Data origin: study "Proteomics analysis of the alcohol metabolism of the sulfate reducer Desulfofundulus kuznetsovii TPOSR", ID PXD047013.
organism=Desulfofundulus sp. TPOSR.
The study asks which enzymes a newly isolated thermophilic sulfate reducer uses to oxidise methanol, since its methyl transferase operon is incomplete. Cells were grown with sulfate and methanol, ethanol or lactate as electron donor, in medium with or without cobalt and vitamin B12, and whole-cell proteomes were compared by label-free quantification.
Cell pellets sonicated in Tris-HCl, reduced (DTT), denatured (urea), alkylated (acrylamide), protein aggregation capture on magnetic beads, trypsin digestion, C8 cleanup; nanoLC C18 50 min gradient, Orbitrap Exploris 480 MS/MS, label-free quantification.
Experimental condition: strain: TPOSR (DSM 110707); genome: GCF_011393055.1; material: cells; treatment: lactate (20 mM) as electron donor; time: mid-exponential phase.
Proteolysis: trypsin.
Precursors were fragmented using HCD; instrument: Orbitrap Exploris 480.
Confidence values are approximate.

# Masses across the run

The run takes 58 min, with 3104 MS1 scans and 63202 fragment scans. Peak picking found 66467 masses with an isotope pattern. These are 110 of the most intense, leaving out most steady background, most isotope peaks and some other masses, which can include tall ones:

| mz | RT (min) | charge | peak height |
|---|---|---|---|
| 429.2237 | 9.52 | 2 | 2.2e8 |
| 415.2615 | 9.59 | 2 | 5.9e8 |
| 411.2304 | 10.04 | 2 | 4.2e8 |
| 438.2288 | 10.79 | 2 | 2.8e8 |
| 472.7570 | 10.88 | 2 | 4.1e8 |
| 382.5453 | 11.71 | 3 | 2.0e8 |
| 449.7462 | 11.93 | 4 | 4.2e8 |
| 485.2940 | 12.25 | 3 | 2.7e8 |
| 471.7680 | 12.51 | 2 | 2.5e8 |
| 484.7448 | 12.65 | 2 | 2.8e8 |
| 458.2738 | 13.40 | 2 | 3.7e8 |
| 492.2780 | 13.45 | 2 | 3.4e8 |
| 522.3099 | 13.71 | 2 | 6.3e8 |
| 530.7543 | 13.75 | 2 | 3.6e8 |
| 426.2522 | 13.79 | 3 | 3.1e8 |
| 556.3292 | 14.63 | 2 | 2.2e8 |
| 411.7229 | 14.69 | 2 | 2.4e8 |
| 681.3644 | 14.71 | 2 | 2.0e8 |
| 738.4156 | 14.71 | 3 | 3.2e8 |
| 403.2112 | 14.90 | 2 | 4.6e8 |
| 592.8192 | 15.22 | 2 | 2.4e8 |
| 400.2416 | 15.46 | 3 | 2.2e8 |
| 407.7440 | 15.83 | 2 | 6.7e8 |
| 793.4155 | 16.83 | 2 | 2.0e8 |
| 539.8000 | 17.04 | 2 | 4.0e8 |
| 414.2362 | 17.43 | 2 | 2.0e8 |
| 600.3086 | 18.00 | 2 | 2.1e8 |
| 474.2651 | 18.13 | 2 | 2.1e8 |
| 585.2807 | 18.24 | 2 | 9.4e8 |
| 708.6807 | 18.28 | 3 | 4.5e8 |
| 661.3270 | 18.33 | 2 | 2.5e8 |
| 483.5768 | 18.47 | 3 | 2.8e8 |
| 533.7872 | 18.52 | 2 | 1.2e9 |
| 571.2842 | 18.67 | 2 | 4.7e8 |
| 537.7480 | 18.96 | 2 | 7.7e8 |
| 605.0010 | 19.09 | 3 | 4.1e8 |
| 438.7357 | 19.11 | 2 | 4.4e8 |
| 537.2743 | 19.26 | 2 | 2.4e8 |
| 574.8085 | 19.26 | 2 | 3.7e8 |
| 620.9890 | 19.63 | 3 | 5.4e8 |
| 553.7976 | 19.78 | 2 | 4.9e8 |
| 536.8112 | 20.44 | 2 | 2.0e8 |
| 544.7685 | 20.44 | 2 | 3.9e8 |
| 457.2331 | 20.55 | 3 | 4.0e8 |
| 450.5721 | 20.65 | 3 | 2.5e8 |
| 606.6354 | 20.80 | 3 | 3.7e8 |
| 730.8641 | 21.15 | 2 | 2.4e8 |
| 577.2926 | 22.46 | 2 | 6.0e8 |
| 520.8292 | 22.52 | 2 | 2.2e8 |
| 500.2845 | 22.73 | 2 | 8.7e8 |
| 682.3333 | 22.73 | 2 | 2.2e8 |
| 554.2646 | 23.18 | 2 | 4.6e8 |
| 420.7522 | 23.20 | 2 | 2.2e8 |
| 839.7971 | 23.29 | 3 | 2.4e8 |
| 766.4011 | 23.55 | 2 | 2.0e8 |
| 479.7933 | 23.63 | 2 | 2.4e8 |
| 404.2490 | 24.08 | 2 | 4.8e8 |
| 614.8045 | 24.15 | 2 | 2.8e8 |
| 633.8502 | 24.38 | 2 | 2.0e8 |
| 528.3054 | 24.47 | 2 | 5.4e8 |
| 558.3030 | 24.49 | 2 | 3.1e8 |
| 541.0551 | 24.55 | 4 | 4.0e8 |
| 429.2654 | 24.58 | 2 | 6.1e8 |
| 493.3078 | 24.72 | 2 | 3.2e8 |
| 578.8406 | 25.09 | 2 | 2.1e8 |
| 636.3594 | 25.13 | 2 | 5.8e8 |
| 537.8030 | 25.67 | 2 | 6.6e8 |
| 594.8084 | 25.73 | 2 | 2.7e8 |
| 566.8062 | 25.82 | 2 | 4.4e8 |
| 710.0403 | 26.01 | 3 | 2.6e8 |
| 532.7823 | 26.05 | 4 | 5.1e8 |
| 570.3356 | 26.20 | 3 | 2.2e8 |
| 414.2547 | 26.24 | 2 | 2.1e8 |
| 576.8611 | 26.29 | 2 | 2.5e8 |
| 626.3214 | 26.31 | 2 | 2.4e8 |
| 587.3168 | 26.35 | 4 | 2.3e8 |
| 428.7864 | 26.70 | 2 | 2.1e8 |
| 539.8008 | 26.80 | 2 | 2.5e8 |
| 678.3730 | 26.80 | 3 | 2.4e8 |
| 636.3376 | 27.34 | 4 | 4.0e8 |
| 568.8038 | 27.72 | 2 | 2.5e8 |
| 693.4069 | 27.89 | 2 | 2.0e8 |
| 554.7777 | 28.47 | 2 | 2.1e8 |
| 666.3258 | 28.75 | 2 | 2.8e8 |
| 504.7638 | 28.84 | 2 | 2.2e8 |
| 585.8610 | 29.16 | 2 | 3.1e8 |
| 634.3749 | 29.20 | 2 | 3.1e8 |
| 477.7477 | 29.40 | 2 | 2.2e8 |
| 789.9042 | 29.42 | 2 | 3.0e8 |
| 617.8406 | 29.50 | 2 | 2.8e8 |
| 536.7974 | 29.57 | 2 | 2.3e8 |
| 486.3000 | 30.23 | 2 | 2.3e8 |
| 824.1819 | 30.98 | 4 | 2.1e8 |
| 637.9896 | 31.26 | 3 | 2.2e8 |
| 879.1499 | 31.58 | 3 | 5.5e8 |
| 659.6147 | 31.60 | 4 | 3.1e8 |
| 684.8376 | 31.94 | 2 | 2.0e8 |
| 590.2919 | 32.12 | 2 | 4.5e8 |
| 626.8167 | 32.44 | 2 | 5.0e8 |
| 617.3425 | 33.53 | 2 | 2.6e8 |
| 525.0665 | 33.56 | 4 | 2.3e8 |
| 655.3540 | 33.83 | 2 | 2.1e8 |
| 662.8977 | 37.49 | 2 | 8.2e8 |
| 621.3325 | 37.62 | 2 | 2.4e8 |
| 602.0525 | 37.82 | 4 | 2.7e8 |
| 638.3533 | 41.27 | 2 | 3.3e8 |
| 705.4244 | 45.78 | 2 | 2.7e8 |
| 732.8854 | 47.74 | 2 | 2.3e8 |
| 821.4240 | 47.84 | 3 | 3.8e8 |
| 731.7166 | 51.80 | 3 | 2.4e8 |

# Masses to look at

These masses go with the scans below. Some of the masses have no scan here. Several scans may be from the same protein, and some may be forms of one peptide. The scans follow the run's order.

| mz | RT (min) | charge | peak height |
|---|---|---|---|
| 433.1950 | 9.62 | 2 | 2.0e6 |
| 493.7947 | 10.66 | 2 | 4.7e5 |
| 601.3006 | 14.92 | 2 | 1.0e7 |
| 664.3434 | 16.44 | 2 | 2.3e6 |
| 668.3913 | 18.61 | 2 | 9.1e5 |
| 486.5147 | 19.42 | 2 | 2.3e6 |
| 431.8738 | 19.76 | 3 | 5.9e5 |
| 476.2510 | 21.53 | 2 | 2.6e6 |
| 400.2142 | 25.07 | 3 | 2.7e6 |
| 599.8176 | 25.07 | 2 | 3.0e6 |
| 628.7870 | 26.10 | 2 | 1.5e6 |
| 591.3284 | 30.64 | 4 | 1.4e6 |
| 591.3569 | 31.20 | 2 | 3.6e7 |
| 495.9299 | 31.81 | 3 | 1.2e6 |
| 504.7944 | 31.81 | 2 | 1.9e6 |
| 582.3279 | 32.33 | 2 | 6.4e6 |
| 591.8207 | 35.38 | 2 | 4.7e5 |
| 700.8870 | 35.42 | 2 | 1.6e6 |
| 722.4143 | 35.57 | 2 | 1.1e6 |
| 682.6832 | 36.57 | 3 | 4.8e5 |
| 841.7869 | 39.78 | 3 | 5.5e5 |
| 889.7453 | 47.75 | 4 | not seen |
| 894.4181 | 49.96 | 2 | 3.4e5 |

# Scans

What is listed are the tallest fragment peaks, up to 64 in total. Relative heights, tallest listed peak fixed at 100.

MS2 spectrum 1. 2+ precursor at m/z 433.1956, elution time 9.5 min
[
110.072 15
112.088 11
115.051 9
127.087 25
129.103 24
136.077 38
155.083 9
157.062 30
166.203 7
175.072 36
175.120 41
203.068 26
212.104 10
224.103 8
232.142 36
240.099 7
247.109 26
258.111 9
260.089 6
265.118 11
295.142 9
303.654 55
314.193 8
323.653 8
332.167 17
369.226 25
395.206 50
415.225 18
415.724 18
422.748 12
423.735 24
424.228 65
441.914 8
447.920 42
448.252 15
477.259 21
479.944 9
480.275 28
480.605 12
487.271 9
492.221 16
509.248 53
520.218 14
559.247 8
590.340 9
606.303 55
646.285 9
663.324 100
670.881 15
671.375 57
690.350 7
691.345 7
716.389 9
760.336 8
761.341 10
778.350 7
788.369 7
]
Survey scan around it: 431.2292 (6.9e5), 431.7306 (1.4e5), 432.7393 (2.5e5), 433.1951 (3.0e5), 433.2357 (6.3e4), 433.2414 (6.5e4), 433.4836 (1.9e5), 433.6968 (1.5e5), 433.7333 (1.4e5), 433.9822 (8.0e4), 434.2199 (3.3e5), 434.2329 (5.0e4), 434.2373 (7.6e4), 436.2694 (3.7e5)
Labelled peaks: y1+ 175.120, y2+ 232.142, y3+ 395.206, y4+ 509.248, y5+ 606.303, y5++ 303.654, y6+ 663.324, y6++ 332.167, y7+ 778.350, b2+ 203.068, b3+ 260.089, y4-NH3+ 492.221, y5-NH3++ 295.142, y6-NH3++ 323.653, y7-H2O+ 760.336, a2+ 175.072, int(GP-CO) 127.087, int(GP) 155.083, int(PN) 212.104, imm(R-NH3) 112.088, imm(Y) 136.077
Call: SDGPNYGR
Assignment confidence: confident

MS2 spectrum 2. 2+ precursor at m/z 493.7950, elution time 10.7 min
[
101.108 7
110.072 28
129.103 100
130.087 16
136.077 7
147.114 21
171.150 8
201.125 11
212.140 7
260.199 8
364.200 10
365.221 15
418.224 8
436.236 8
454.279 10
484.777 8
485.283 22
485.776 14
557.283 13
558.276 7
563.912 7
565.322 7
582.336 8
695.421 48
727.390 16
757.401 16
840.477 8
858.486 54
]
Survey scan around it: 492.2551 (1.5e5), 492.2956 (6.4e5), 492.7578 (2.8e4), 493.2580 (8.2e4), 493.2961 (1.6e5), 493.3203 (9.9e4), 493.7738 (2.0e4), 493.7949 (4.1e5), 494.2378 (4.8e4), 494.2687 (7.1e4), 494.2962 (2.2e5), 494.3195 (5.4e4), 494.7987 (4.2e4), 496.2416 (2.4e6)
Labelled peaks: y1+ 147.114, y2+ 260.199, y4+ 454.279, y5+ 582.336, y6+ 695.421, y7+ 858.486, b6+ 727.390, b6++ 364.200, b7+ 840.477, y1-H2O+ 129.103, y1-NH3+ 130.087, a1+ 101.108, precursor-NH3++ 485.283, imm(H) 110.072, imm(Y) 136.077
Call: KYLQGHLK
Assignment confidence: confident

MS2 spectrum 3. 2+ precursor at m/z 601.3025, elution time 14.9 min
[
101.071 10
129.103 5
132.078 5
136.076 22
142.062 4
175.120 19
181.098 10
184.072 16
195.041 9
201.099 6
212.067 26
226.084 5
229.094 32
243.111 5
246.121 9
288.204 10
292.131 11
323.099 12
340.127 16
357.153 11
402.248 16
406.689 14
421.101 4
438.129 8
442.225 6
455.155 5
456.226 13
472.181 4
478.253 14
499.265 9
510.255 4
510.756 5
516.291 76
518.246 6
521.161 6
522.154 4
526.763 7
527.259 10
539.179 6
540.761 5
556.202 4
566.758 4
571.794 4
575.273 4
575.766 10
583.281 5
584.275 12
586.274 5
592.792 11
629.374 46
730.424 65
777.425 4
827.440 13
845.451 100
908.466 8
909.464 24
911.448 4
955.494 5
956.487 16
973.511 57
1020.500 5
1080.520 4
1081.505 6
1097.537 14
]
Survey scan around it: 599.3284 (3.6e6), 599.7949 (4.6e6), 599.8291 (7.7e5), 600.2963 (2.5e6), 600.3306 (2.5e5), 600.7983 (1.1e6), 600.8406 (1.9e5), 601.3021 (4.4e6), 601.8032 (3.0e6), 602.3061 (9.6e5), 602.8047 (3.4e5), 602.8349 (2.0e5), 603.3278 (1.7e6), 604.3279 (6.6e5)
Labelled peaks: y1+ 175.120, y2+ 288.204, y3+ 402.248, y4+ 516.291, y5+ 629.374, y6+ 730.424, y7+ 845.451, y8+ 973.511, b2+ 229.094, b3+ 357.153, b4+ 472.181, y4-NH3+ 499.265, y7-H2O+ 827.440, y8-H2O+ 955.494, y8-NH3+ 956.487, y8-H2O++ 478.253, b2-NH3+ 212.067, b3-NH3+ 340.127, b4-NH3+ 455.155, b5-NH3+ 556.202, a2+ 201.099, precursor-NH3++ 592.792, int(NQ) 243.111, imm(Q) 101.071
Call: NNQDTINNIR
Assignment confidence: confident

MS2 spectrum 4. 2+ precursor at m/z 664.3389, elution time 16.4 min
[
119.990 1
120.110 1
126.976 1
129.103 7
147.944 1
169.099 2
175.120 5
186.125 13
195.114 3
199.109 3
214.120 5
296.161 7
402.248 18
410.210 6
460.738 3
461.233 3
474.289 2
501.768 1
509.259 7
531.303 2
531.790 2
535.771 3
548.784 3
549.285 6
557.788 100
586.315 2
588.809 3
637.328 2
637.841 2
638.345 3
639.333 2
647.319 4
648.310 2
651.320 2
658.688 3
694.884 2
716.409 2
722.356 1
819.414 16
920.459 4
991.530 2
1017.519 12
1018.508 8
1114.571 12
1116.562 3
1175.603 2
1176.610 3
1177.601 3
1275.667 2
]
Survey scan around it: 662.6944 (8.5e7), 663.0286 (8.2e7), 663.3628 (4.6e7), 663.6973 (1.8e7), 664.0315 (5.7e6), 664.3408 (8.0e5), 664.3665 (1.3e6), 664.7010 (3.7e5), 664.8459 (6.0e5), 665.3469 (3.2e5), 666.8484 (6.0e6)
Labelled peaks: y1+ 175.120, y5+ 651.320, y6+ 722.356, y7+ 819.414, y7++ 410.210, y8+ 920.459, y8++ 460.738, y9+ 1017.519, y9++ 509.259, y10+ 1114.571, y10++ 557.788, b2+ 214.120, y10-H2O++ 548.784, a2+ 186.125, int(PA) 169.099, int(PP) 195.114, int(PT) 199.109, int(PPT) 296.161
Call: NVPPTPANYAQR
Assignment confidence: probable

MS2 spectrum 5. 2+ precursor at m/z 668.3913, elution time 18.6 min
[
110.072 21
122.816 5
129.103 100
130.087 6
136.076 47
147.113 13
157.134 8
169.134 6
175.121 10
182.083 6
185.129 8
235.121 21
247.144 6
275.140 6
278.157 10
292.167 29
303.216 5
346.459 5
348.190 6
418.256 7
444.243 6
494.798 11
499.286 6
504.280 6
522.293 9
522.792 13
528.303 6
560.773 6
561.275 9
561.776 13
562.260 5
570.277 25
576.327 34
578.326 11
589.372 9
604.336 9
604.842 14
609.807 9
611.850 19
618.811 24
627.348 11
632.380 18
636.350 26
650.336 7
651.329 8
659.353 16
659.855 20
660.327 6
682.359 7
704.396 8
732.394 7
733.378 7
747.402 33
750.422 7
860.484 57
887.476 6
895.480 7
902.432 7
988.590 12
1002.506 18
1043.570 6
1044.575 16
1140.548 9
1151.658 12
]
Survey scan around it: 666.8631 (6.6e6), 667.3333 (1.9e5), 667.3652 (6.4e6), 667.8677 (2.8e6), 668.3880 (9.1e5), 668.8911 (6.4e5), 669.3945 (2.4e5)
Labelled peaks: y1+ 147.113, y2+ 303.216, y5+ 632.380, y6+ 747.402, y7+ 860.484, y8+ 988.590, y8++ 494.798, y9+ 1151.658, y9++ 576.327, y10++ 611.850, b2+ 185.129, b3+ 348.190, b5+ 589.372, b6+ 704.396, y1-H2O+ 129.103, y1-NH3+ 130.087, b8-NH3+ 887.476, b8-NH3++ 444.243, a2+ 157.134, imm(Y) 136.076
Call: LAYKLDSIERK
Assignment confidence: confident

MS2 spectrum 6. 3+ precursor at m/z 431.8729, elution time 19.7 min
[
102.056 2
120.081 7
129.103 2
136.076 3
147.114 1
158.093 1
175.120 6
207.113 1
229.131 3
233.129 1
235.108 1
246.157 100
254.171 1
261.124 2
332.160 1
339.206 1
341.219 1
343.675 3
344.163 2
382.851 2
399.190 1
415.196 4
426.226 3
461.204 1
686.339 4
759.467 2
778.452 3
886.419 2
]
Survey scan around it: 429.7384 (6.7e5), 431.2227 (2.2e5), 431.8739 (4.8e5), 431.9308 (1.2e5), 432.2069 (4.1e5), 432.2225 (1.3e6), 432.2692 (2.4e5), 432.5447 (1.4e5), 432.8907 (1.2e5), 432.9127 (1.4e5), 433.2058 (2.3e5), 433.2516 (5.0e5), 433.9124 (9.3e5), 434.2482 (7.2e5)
Labelled peaks: y1+ 175.120, y3+ 426.226, y5+ 686.339, y5++ 343.675, y7+ 886.419, y9+++ 382.851, y1-NH3+ 158.093, y6-H2O++ 399.190, imm(E) 102.056, imm(F) 120.081, imm(Y) 136.076
Call: FPYAEPYNHR
Assignment confidence: likely

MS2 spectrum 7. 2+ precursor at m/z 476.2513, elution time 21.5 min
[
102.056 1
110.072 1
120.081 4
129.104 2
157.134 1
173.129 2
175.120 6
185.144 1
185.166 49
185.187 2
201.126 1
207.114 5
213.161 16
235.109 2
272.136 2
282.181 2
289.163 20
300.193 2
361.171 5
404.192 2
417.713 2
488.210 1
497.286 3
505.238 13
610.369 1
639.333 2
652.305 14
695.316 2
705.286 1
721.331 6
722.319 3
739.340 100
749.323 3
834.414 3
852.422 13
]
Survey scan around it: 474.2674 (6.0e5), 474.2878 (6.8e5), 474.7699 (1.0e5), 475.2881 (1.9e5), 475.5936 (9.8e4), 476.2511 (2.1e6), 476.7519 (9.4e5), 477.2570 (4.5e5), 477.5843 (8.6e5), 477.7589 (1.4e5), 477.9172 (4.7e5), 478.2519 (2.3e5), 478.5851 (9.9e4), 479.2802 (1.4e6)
Labelled peaks: y1+ 175.120, y2+ 289.163, y3+ 404.192, y4+ 505.238, y5+ 652.305, y6+ 739.340, y7+ 852.422, b2+ 213.161, b3+ 300.193, y2-NH3+ 272.136, y4-NH3+ 488.210, y6-H2O+ 721.331, y6-NH3+ 722.319, y6-H2O++ 361.171, y7-H2O+ 834.414, y7-H2O++ 417.713, b3-H2O+ 282.181, a2+ 185.166, int(LS-CO) 173.129, int(LS) 201.126, int(SF-CO) 207.114, int(SF) 235.109, imm(F) 120.081
Call: VLSFTDNR
Assignment confidence: confident

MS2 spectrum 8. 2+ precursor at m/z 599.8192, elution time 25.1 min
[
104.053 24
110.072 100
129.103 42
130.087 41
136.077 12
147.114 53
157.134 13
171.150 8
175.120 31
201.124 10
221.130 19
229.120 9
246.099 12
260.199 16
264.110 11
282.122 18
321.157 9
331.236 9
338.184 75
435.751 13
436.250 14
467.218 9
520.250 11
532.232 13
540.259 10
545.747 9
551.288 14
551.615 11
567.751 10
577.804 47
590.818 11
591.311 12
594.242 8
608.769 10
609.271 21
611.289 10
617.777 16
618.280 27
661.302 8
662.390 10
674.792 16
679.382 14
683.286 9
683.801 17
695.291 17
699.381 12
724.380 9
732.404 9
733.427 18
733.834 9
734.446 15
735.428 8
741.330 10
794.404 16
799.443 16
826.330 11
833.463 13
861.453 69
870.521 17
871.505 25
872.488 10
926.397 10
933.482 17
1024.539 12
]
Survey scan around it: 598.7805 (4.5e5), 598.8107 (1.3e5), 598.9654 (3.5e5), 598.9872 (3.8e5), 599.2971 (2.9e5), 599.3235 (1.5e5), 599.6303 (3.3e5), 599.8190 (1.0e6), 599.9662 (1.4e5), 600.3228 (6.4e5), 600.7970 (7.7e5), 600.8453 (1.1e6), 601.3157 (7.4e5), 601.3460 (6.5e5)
Labelled peaks: y1+ 175.120, y2+ 338.184, y3+ 467.218, y5+ 679.382, y6+ 794.404, b4+ 520.250, b6+ 732.404, b7+ 861.453, y2-NH3+ 321.157, y7-NH3+ 933.482, a2+ 221.130, precursor-H2O++ 590.818, precursor-NH3++ 591.311, imm(Y) 136.077
Call: TFRDLVEYR
Assignment confidence: confident

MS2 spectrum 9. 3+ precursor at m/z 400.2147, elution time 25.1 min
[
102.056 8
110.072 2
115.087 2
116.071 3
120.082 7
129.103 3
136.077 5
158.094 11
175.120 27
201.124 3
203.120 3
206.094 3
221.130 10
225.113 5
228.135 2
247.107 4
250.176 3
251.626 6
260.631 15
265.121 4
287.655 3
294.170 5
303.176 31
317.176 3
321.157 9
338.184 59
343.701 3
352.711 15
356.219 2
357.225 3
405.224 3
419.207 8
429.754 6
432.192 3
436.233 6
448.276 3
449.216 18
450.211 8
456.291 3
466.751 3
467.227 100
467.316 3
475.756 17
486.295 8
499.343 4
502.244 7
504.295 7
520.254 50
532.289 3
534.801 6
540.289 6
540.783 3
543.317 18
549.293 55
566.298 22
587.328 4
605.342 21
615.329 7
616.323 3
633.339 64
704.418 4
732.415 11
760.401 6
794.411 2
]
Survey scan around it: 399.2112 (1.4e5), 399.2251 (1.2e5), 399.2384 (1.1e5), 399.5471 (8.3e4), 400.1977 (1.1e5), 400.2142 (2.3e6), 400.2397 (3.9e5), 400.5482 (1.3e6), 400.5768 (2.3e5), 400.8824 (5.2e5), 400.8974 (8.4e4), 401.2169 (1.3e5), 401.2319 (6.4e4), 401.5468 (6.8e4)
The same neutral mass as scan 8, in a different charge state and at about the same time. Recurring here: that scan's b4+, b6+, y1+, y2+, y3+ and y6+.
Labelled peaks: y1+ 175.120, y2+ 338.184, y3+ 467.227, y4+ 566.298, y6+ 794.411, y7++ 475.756, y8++ 549.293, b3+ 405.224, b3++ 203.120, b4+ 520.254, b4++ 260.631, b5+ 633.339, b5++ 317.176, b6+ 732.415, y1-NH3+ 158.094, y2-NH3+ 321.157, y3-H2O+ 449.216, y3-H2O++ 225.113, y7-H2O++ 466.751, y8-H2O++ 540.289, y8-NH3++ 540.783, b4-H2O+ 502.244, b4-H2O++ 251.626, b5-H2O+ 615.329, a2+ 221.130, a5+ 605.342, a6+ 704.418, int(FRD) 419.207, int(FRDL) 532.289, imm(E) 102.056, imm(F) 120.082, imm(Y) 136.077
Call: TFRDLVEYR
Assignment confidence: confident

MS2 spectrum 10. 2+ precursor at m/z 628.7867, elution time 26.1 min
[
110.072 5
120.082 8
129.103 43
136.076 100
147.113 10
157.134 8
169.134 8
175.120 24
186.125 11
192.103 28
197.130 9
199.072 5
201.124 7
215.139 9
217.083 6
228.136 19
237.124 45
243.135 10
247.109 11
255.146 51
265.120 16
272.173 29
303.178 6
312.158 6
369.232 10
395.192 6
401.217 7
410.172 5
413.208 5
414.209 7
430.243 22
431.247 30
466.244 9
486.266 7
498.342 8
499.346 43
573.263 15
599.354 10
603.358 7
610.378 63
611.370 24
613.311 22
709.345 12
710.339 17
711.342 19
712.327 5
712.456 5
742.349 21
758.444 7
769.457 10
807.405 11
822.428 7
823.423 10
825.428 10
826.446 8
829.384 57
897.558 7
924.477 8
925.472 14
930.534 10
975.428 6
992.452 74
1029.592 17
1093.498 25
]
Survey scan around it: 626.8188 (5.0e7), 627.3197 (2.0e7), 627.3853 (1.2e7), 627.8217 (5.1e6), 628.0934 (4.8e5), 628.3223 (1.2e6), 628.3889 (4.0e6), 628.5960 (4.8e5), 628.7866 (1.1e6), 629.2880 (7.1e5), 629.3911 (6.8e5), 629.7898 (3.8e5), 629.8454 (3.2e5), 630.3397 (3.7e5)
Labelled peaks: y1+ 175.120, y2+ 303.178, y3+ 466.244, y4+ 613.311, y5+ 742.349, y6+ 829.384, y7+ 992.452, y8+ 1093.498, b2+ 265.120, y7-NH3+ 975.428, b2-H2O+ 247.109, b3-H2O+ 410.172, a2+ 237.124, imm(F) 120.082, imm(Y) 136.076
Call: YTYSEFYQR
Assignment confidence: confident

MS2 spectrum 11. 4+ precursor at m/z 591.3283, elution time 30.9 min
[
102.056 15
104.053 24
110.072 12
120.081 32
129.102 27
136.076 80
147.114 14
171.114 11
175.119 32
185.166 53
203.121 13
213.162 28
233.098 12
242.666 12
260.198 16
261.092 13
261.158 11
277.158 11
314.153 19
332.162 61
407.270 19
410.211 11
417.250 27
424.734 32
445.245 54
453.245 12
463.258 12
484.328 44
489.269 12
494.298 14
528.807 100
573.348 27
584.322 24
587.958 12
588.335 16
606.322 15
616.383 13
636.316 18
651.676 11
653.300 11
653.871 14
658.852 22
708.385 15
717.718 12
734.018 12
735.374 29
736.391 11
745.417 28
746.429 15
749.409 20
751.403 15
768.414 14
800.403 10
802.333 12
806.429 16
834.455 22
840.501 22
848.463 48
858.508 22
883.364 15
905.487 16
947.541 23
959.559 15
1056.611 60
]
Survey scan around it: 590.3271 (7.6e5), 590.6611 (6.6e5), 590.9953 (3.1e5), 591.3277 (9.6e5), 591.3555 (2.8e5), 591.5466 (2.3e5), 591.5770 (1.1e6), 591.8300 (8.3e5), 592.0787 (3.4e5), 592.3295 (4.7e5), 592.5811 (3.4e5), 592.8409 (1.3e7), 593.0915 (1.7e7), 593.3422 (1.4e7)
Labelled peaks: y1+ 175.119, y5+ 616.383, y6+ 745.417, y7+ 858.508, y8+ 959.559, y9+ 1056.611, y9++ 528.807, y11++ 658.852, y12++ 708.385, b2+ 213.162, b8+ 848.463, b8++ 424.734, b9+ 947.541, y7-H2O+ 840.501, y10-H2O++ 584.322, y13-NH3++ 749.409, a2+ 185.166, int(ME-CO) 233.098, int(ME) 261.092, imm(E) 102.056, imm(M) 104.053, imm(H) 110.072
Call: VIVVHGDQVVMEPTLEEALKR
Assignment confidence: confident

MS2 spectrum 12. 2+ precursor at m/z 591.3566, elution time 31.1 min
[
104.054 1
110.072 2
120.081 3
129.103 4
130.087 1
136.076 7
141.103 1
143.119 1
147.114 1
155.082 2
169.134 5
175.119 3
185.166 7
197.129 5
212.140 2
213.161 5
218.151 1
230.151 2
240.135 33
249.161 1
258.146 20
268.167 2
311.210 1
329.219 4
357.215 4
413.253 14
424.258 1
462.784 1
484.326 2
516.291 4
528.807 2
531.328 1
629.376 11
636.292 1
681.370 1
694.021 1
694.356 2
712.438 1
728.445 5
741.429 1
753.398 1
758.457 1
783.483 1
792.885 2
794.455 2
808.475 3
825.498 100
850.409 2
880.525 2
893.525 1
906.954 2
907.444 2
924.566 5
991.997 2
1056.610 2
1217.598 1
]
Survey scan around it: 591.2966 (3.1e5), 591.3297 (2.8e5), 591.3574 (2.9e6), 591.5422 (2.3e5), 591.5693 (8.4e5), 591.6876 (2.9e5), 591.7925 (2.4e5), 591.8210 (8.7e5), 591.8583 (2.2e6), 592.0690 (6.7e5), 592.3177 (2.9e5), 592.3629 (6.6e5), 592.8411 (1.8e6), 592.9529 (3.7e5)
Labelled peaks: y1+ 175.119, y4+ 516.291, y5+ 629.376, y6+ 728.445, y7+ 825.498, y7++ 413.253, y8+ 924.566, y8++ 462.784, b3+ 258.146, b4+ 357.215, y7-NH3+ 808.475, b3-H2O+ 240.135, a3+ 230.151, a4+ 329.219, int(VP-CO) 169.134, int(IV-CO) 185.166, int(VP) 197.129, int(IV) 213.161, int(PVIN) 424.258
Call: GSIVPVINLNR
Assignment confidence: confident

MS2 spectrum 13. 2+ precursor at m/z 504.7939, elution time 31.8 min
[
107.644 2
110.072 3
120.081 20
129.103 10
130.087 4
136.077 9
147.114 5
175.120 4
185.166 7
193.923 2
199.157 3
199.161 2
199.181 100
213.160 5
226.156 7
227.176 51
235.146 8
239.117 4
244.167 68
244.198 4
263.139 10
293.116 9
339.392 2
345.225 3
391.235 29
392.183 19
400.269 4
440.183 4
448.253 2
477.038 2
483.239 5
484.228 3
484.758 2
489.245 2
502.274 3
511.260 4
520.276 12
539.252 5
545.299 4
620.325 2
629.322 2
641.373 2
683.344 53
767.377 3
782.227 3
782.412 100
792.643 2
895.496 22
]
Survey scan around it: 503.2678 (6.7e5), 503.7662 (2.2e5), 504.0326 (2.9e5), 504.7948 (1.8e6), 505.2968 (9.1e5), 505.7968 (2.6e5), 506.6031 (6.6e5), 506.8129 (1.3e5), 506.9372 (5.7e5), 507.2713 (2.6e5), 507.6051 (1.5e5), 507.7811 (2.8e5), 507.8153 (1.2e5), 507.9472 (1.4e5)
Labelled peaks: y1+ 147.114, y2+ 244.167, y3+ 391.235, y4+ 520.276, y5+ 683.344, y6+ 782.412, y7+ 895.496, y7++ 448.253, b2+ 227.176, y1-H2O+ 129.103, y1-NH3+ 130.087, y2-H2O+ 226.156, y4-H2O+ 502.274, a2+ 199.181, int(LV-CO) 185.166, int(LV) 213.160, int(VY-CO) 235.146, int(VY) 263.139, int(YE) 293.116, int(VYE) 392.183, int(YEF) 440.183, int(VYEF) 539.252, imm(F) 120.081, imm(Y) 136.077
Call: LLVYEFPK
Assignment confidence: confident

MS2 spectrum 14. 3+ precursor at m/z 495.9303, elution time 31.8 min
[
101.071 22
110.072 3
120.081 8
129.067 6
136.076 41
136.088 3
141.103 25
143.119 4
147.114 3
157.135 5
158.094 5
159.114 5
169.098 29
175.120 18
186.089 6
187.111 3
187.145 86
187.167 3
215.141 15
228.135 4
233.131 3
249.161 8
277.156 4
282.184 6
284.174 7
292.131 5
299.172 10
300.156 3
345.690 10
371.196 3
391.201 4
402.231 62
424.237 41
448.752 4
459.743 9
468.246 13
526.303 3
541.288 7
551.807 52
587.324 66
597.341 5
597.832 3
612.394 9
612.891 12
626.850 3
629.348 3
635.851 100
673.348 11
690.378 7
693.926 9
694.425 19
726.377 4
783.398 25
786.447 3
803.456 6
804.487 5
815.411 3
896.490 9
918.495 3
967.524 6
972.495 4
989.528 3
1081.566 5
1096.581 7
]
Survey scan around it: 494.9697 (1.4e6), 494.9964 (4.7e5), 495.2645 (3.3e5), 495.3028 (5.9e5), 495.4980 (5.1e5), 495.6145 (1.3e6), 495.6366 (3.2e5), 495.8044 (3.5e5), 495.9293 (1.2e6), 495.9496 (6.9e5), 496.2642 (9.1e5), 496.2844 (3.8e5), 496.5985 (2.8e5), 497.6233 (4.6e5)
Labelled peaks: y1+ 147.114, y2+ 284.174, y4+ 526.303, y5+ 597.341, y5++ 299.172, y6+ 726.377, y7+ 783.398, y8+ 896.490, y8++ 448.752, y9+ 967.524, y10+ 1081.566, y10++ 541.288, y11++ 597.832, b2+ 129.067, b3+ 292.131, a2+ 101.071, imm(H) 110.072, imm(Y) 136.076
Call: GAYLNALGEALEHK
Assignment confidence: confident

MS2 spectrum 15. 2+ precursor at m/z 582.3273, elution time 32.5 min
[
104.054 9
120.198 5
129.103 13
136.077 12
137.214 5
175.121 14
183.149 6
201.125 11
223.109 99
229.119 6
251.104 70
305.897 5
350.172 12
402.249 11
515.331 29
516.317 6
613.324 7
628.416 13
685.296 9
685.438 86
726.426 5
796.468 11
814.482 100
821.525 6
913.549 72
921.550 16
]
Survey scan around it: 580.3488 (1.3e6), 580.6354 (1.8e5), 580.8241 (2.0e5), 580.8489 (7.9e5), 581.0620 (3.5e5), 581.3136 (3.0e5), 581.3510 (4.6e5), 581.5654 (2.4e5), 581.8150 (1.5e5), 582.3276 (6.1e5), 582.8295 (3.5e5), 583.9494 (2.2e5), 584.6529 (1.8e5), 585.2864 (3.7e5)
Labelled peaks: y1+ 175.121, y3+ 402.249, y4+ 515.331, y5+ 628.416, y6+ 685.438, y7+ 814.482, y8+ 913.549, b2+ 251.104, b3+ 350.172, y7-H2O+ 796.468, a2+ 223.109, int(VE-CO) 201.125, int(VE) 229.119, imm(Y) 136.077
Call: SYVEGIINLR
Assignment confidence: confident

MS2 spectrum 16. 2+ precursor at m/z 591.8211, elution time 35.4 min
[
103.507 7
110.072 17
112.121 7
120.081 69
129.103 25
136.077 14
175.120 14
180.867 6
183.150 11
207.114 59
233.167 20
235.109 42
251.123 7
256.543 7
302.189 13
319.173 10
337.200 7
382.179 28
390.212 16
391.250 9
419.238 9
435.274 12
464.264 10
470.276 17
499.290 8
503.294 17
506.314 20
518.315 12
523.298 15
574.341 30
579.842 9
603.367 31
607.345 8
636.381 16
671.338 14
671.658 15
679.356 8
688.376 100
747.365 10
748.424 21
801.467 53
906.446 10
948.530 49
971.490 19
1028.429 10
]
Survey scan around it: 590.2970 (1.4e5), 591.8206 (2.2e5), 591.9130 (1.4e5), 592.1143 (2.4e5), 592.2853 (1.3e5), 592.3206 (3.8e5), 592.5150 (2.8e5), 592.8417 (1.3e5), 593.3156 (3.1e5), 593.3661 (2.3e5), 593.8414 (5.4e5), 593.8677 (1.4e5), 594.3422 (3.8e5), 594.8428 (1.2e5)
Labelled peaks: y1+ 175.120, y3+ 319.173, y4+ 390.212, y5+ 503.294, y6+ 574.341, y7+ 688.376, y8+ 801.467, y9+ 948.530, b2+ 235.109, b3+ 382.179, a2+ 207.114, imm(F) 120.081
Call: SFFINALAGSR
Assignment confidence: confident

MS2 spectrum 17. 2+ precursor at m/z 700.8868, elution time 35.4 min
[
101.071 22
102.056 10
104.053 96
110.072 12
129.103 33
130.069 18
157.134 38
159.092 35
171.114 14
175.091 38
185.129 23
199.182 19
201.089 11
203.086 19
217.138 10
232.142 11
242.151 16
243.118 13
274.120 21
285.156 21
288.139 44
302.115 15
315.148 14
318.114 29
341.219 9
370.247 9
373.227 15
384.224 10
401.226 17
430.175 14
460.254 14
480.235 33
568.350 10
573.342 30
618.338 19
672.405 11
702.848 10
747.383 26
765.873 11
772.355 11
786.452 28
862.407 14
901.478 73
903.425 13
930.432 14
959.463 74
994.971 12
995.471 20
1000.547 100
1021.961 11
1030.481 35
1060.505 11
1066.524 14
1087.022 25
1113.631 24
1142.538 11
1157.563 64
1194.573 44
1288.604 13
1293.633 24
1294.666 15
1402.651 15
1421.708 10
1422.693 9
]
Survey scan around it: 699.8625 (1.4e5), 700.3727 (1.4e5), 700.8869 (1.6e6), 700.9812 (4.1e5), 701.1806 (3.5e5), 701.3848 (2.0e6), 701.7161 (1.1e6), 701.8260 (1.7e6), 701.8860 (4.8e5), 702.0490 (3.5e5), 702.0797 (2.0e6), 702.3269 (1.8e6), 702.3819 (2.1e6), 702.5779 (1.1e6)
Labelled peaks: y2+ 232.142, y4+ 460.254, y5+ 573.342, y6+ 672.405, y7+ 786.452, y8+ 901.478, y9+ 1000.547, y10+ 1113.631, b3+ 288.139, b4+ 401.226, a2+ 129.103, a4+ 373.227, imm(E) 102.056, imm(M) 104.053
Call: VGMIVDNVLEVGR
Assignment confidence: confident
Looks chimeric with: LAGGVAVIQVGAATETEMKEK, 3+, precursor 701.38. Ions: b2+ 185.129, b3+ 242.151, b7+ 568.350, y8+ 995.471, y11+ 1194.573, y13+ 1421.708

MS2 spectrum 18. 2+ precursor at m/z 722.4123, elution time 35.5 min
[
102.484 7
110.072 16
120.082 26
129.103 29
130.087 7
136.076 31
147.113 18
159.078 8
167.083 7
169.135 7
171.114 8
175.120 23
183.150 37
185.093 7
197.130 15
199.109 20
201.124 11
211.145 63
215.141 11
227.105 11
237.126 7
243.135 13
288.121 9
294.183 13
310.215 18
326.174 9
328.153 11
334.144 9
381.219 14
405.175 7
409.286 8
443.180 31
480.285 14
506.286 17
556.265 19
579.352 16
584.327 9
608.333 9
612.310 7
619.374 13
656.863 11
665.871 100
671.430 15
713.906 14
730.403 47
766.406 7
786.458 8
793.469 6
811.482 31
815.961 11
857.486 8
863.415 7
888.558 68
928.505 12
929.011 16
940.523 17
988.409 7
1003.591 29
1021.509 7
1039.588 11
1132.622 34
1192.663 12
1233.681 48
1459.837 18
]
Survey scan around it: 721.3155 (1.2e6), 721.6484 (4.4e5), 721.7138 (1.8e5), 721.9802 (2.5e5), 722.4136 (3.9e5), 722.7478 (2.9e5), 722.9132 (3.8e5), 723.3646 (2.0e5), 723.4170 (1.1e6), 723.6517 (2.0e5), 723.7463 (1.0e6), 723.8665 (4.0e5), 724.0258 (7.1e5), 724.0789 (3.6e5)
Labelled peaks: y1+ 147.113, y2+ 294.183, y3+ 381.219, y4+ 480.285, y5+ 579.352, y8+ 888.558, y9+ 1003.591, y10+ 1132.622, y11+ 1233.681, y12++ 665.871, b2+ 211.145, b5+ 556.265, b7+ 766.406, y1-H2O+ 129.103, y1-NH3+ 130.087, y11-H2O++ 608.333, y12-H2O++ 656.863, a2+ 183.150, precursor-NH3++ 713.906, int(PT-CO) 171.114, int(PT) 199.109, int(PIV) 310.215, int(DPI) 326.174, int(PTE) 328.153, int(PIVV) 409.286, int(PTED) 443.180, imm(F) 120.082
Call: LPTEDPIVVVSFK
Assignment confidence: confident

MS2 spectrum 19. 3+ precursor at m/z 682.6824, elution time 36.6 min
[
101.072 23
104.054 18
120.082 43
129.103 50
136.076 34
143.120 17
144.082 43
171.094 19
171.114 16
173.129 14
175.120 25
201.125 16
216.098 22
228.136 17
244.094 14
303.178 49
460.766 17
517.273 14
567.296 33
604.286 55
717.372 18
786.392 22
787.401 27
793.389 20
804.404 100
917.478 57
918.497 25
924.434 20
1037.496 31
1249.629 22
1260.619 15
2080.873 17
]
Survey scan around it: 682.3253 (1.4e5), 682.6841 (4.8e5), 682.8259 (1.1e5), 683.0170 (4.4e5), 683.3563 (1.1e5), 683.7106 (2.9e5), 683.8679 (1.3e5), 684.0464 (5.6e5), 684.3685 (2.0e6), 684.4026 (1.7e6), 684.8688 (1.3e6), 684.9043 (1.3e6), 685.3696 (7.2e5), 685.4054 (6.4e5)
Labelled peaks: y1+ 175.120, y2+ 303.178, y4+ 604.286, y5+ 717.372, y6+ 804.404, y7+ 917.478, b2+ 228.136, b7+ 786.392, imm(Q) 101.072
Call: INQDTTISQQLSLWDQR
Assignment confidence: likely
Alternative assignments: INQDTTISQQISLWDQR, unlikely
These differ only by I and L, which have the same mass.

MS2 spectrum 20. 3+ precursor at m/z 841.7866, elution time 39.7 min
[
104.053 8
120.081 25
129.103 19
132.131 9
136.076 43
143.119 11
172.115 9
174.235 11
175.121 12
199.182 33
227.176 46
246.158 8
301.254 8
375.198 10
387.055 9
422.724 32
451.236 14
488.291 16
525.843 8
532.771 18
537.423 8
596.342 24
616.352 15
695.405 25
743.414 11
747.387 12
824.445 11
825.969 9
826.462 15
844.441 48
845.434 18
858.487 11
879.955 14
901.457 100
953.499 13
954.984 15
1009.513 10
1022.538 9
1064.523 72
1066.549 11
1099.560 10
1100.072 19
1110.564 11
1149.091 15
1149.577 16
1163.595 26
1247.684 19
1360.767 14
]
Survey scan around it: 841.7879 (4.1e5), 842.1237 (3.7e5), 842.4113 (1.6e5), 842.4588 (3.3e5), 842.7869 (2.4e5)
Labelled peaks: y1+ 175.121, y2+ 246.158, y3+ 375.198, y4+ 488.291, y5+ 616.352, y6+ 747.387, y7+ 844.441, y7++ 422.724, y8+ 901.457, y8++ 451.236, y9+ 1064.523, y9++ 532.771, y10+ 1163.595, y15++ 879.955, y16++ 953.499, y18++ 1099.560, y19++ 1149.091, b2+ 227.176, b10+ 1247.684, b11+ 1360.767, b17-H2O++ 1009.513, b18-NH3++ 1066.549, a2+ 199.182, int(PKQEL) 596.342, imm(M) 104.053, imm(F) 120.081, imm(Y) 136.076
Call: LLVYEFPKQELVYGPMQIEAR
Assignment confidence: confident

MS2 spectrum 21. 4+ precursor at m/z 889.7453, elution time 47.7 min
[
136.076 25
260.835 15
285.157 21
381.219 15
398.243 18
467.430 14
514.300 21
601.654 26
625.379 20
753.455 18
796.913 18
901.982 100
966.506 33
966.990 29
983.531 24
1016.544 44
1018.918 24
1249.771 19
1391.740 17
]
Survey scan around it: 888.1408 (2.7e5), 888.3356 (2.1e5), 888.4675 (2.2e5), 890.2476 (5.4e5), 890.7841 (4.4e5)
Labelled peaks: y4+ 514.300, y13++ 796.913, y15++ 901.982, y15+++ 601.654, y16++ 966.506, b3+ 285.157, b4+ 398.243, b12+ 1249.771, b12++ 625.379, b4-NH3+ 381.219, imm(Y) 136.076
Call: GNLLVIPVKDSLLYVEPLYLQAEQSKMPELR
Assignment confidence: possible

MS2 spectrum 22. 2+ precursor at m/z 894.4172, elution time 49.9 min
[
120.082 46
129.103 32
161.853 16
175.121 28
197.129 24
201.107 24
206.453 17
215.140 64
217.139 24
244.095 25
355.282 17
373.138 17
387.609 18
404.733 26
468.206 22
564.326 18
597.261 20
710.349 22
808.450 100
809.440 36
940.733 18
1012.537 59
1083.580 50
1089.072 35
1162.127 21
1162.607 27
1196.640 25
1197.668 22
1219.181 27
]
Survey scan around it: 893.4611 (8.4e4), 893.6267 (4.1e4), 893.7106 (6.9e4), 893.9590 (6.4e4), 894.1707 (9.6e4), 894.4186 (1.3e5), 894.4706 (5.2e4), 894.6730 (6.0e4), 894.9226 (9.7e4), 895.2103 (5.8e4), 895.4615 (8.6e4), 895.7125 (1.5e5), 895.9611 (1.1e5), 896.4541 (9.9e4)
Labelled peaks: none made
Call: no reliable match

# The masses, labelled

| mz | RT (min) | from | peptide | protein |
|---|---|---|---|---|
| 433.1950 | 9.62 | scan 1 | SDGPNYGR | UPF0182 protein SAMN02745219_00897 (A0A1M6DFG6) |
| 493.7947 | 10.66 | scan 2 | KYLQGHLK | Predicted nucleotidyltransferase (A0A1M6K3R1) |
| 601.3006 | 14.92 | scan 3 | NNQDTINNIR | UPF0182 protein SAMN02745219_00897 (A0A1M6DFG6) |
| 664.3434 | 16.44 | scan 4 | NVPPTPANYAQR | DEAD/DEAH box helicase (A0A6N7INE7) |
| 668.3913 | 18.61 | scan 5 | LAYKLDSIERK | UPF0182 protein SAMN02745219_00897 (A0A1M6DFG6) |
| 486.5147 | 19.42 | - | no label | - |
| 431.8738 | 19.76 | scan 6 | FPYAEPYNHR (uncertain) | UPF0182 protein SAMN02745219_00897 (A0A1M6DFG6), if the peptide is right |
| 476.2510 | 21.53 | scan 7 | VLSFTDNR | DEAD/DEAH box helicase (A0A6N7INE7) |
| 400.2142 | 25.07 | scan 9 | TFRDLVEYR | DEAD/DEAH box helicase (A0A6N7INE7) |
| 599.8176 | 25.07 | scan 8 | TFRDLVEYR | DEAD/DEAH box helicase (A0A6N7INE7) |
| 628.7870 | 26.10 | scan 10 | YTYSEFYQR | Fatty-acyl-CoA synthase (A0A1M6K6N0) |
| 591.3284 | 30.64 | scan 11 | VIVVHGDQVVMEPTLEEALKR | UPF0182 protein SAMN02745219_00897 (A0A1M6DFG6) |
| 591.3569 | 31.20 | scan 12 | GSIVPVINLNR | Chemotaxis protein CheW (A0A1M6BNE9) |
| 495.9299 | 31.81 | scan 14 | GAYLNALGEALEHK | Fatty-acyl-CoA synthase (A0A1M6K6N0) |
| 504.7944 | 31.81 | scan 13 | LLVYEFPK | UPF0182 protein SAMN02745219_00897 (A0A1M6DFG6) |
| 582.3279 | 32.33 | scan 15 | SYVEGIINLR | Chemotaxis protein CheW (A0A1M6BNE9) |
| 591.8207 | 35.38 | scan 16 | SFFINALAGSR | Ribosome biogenesis GTPase A (A0A1M6KUZ8) |
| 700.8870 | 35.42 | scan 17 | VGMIVDNVLEVGR | Chemotaxis protein CheW (A0A1M6BNE9) |
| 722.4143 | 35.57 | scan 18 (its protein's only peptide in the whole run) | LPTEDPIVVVSFK | Flagellar motor switch protein FliN/FliY (A0A1M6FUP9) (rests on one peptide) |
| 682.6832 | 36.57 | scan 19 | INQDTTISQQLSLWDQR (I or L uncertain) | UPF0182 protein SAMN02745219_00897 (A0A1M6DFG6) |
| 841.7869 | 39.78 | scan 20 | LLVYEFPKQELVYGPMQIEAR | UPF0182 protein SAMN02745219_00897 (A0A1M6DFG6) |
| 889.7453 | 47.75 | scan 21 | GNLLVIPVKDSLLYVEPLYLQAEQSKMPELR (uncertain) | UPF0182 protein SAMN02745219_00897 (A0A1M6DFG6), if the peptide is right |
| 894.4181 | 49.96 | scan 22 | no label | - |

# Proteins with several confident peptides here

- Scans 1, 3, 5, 11, 13, 19 and 20: 7 peptides of UPF0182 protein SAMN02745219_00897 (SAMN02745219_00897, A0A1M6DFG6, Desulfofundulus thermosubterraneus). These scans cover residues 330-340, 355-364, 737-782 and 821-841 of its 912 residues. Scans 6 and 21 may belong here too.
- Scans 4, 7, 8 and 9: 3 peptides of DEAD/DEAH box helicase (GFC01_00860, A0A6N7INE7, Desulfofundulus thermobenzoicus). These scans cover residues 594-601, 673-681 and 960-971 of its 1671 residues.
- Scans 10 and 14: 2 peptides of Fatty-acyl-CoA synthase (SAMN02745219_02795, A0A1M6K6N0, Desulfofundulus thermosubterraneus). These scans cover residues 37-45 and 196-209 of its 536 residues.
- Scans 12, 15 and 17: 3 peptides of Chemotaxis protein CheW (SAMN02745219_00455, A0A1M6BNE9, Desulfofundulus thermosubterraneus). These scans cover residues 41-61 and 86-98 of its 137 residues.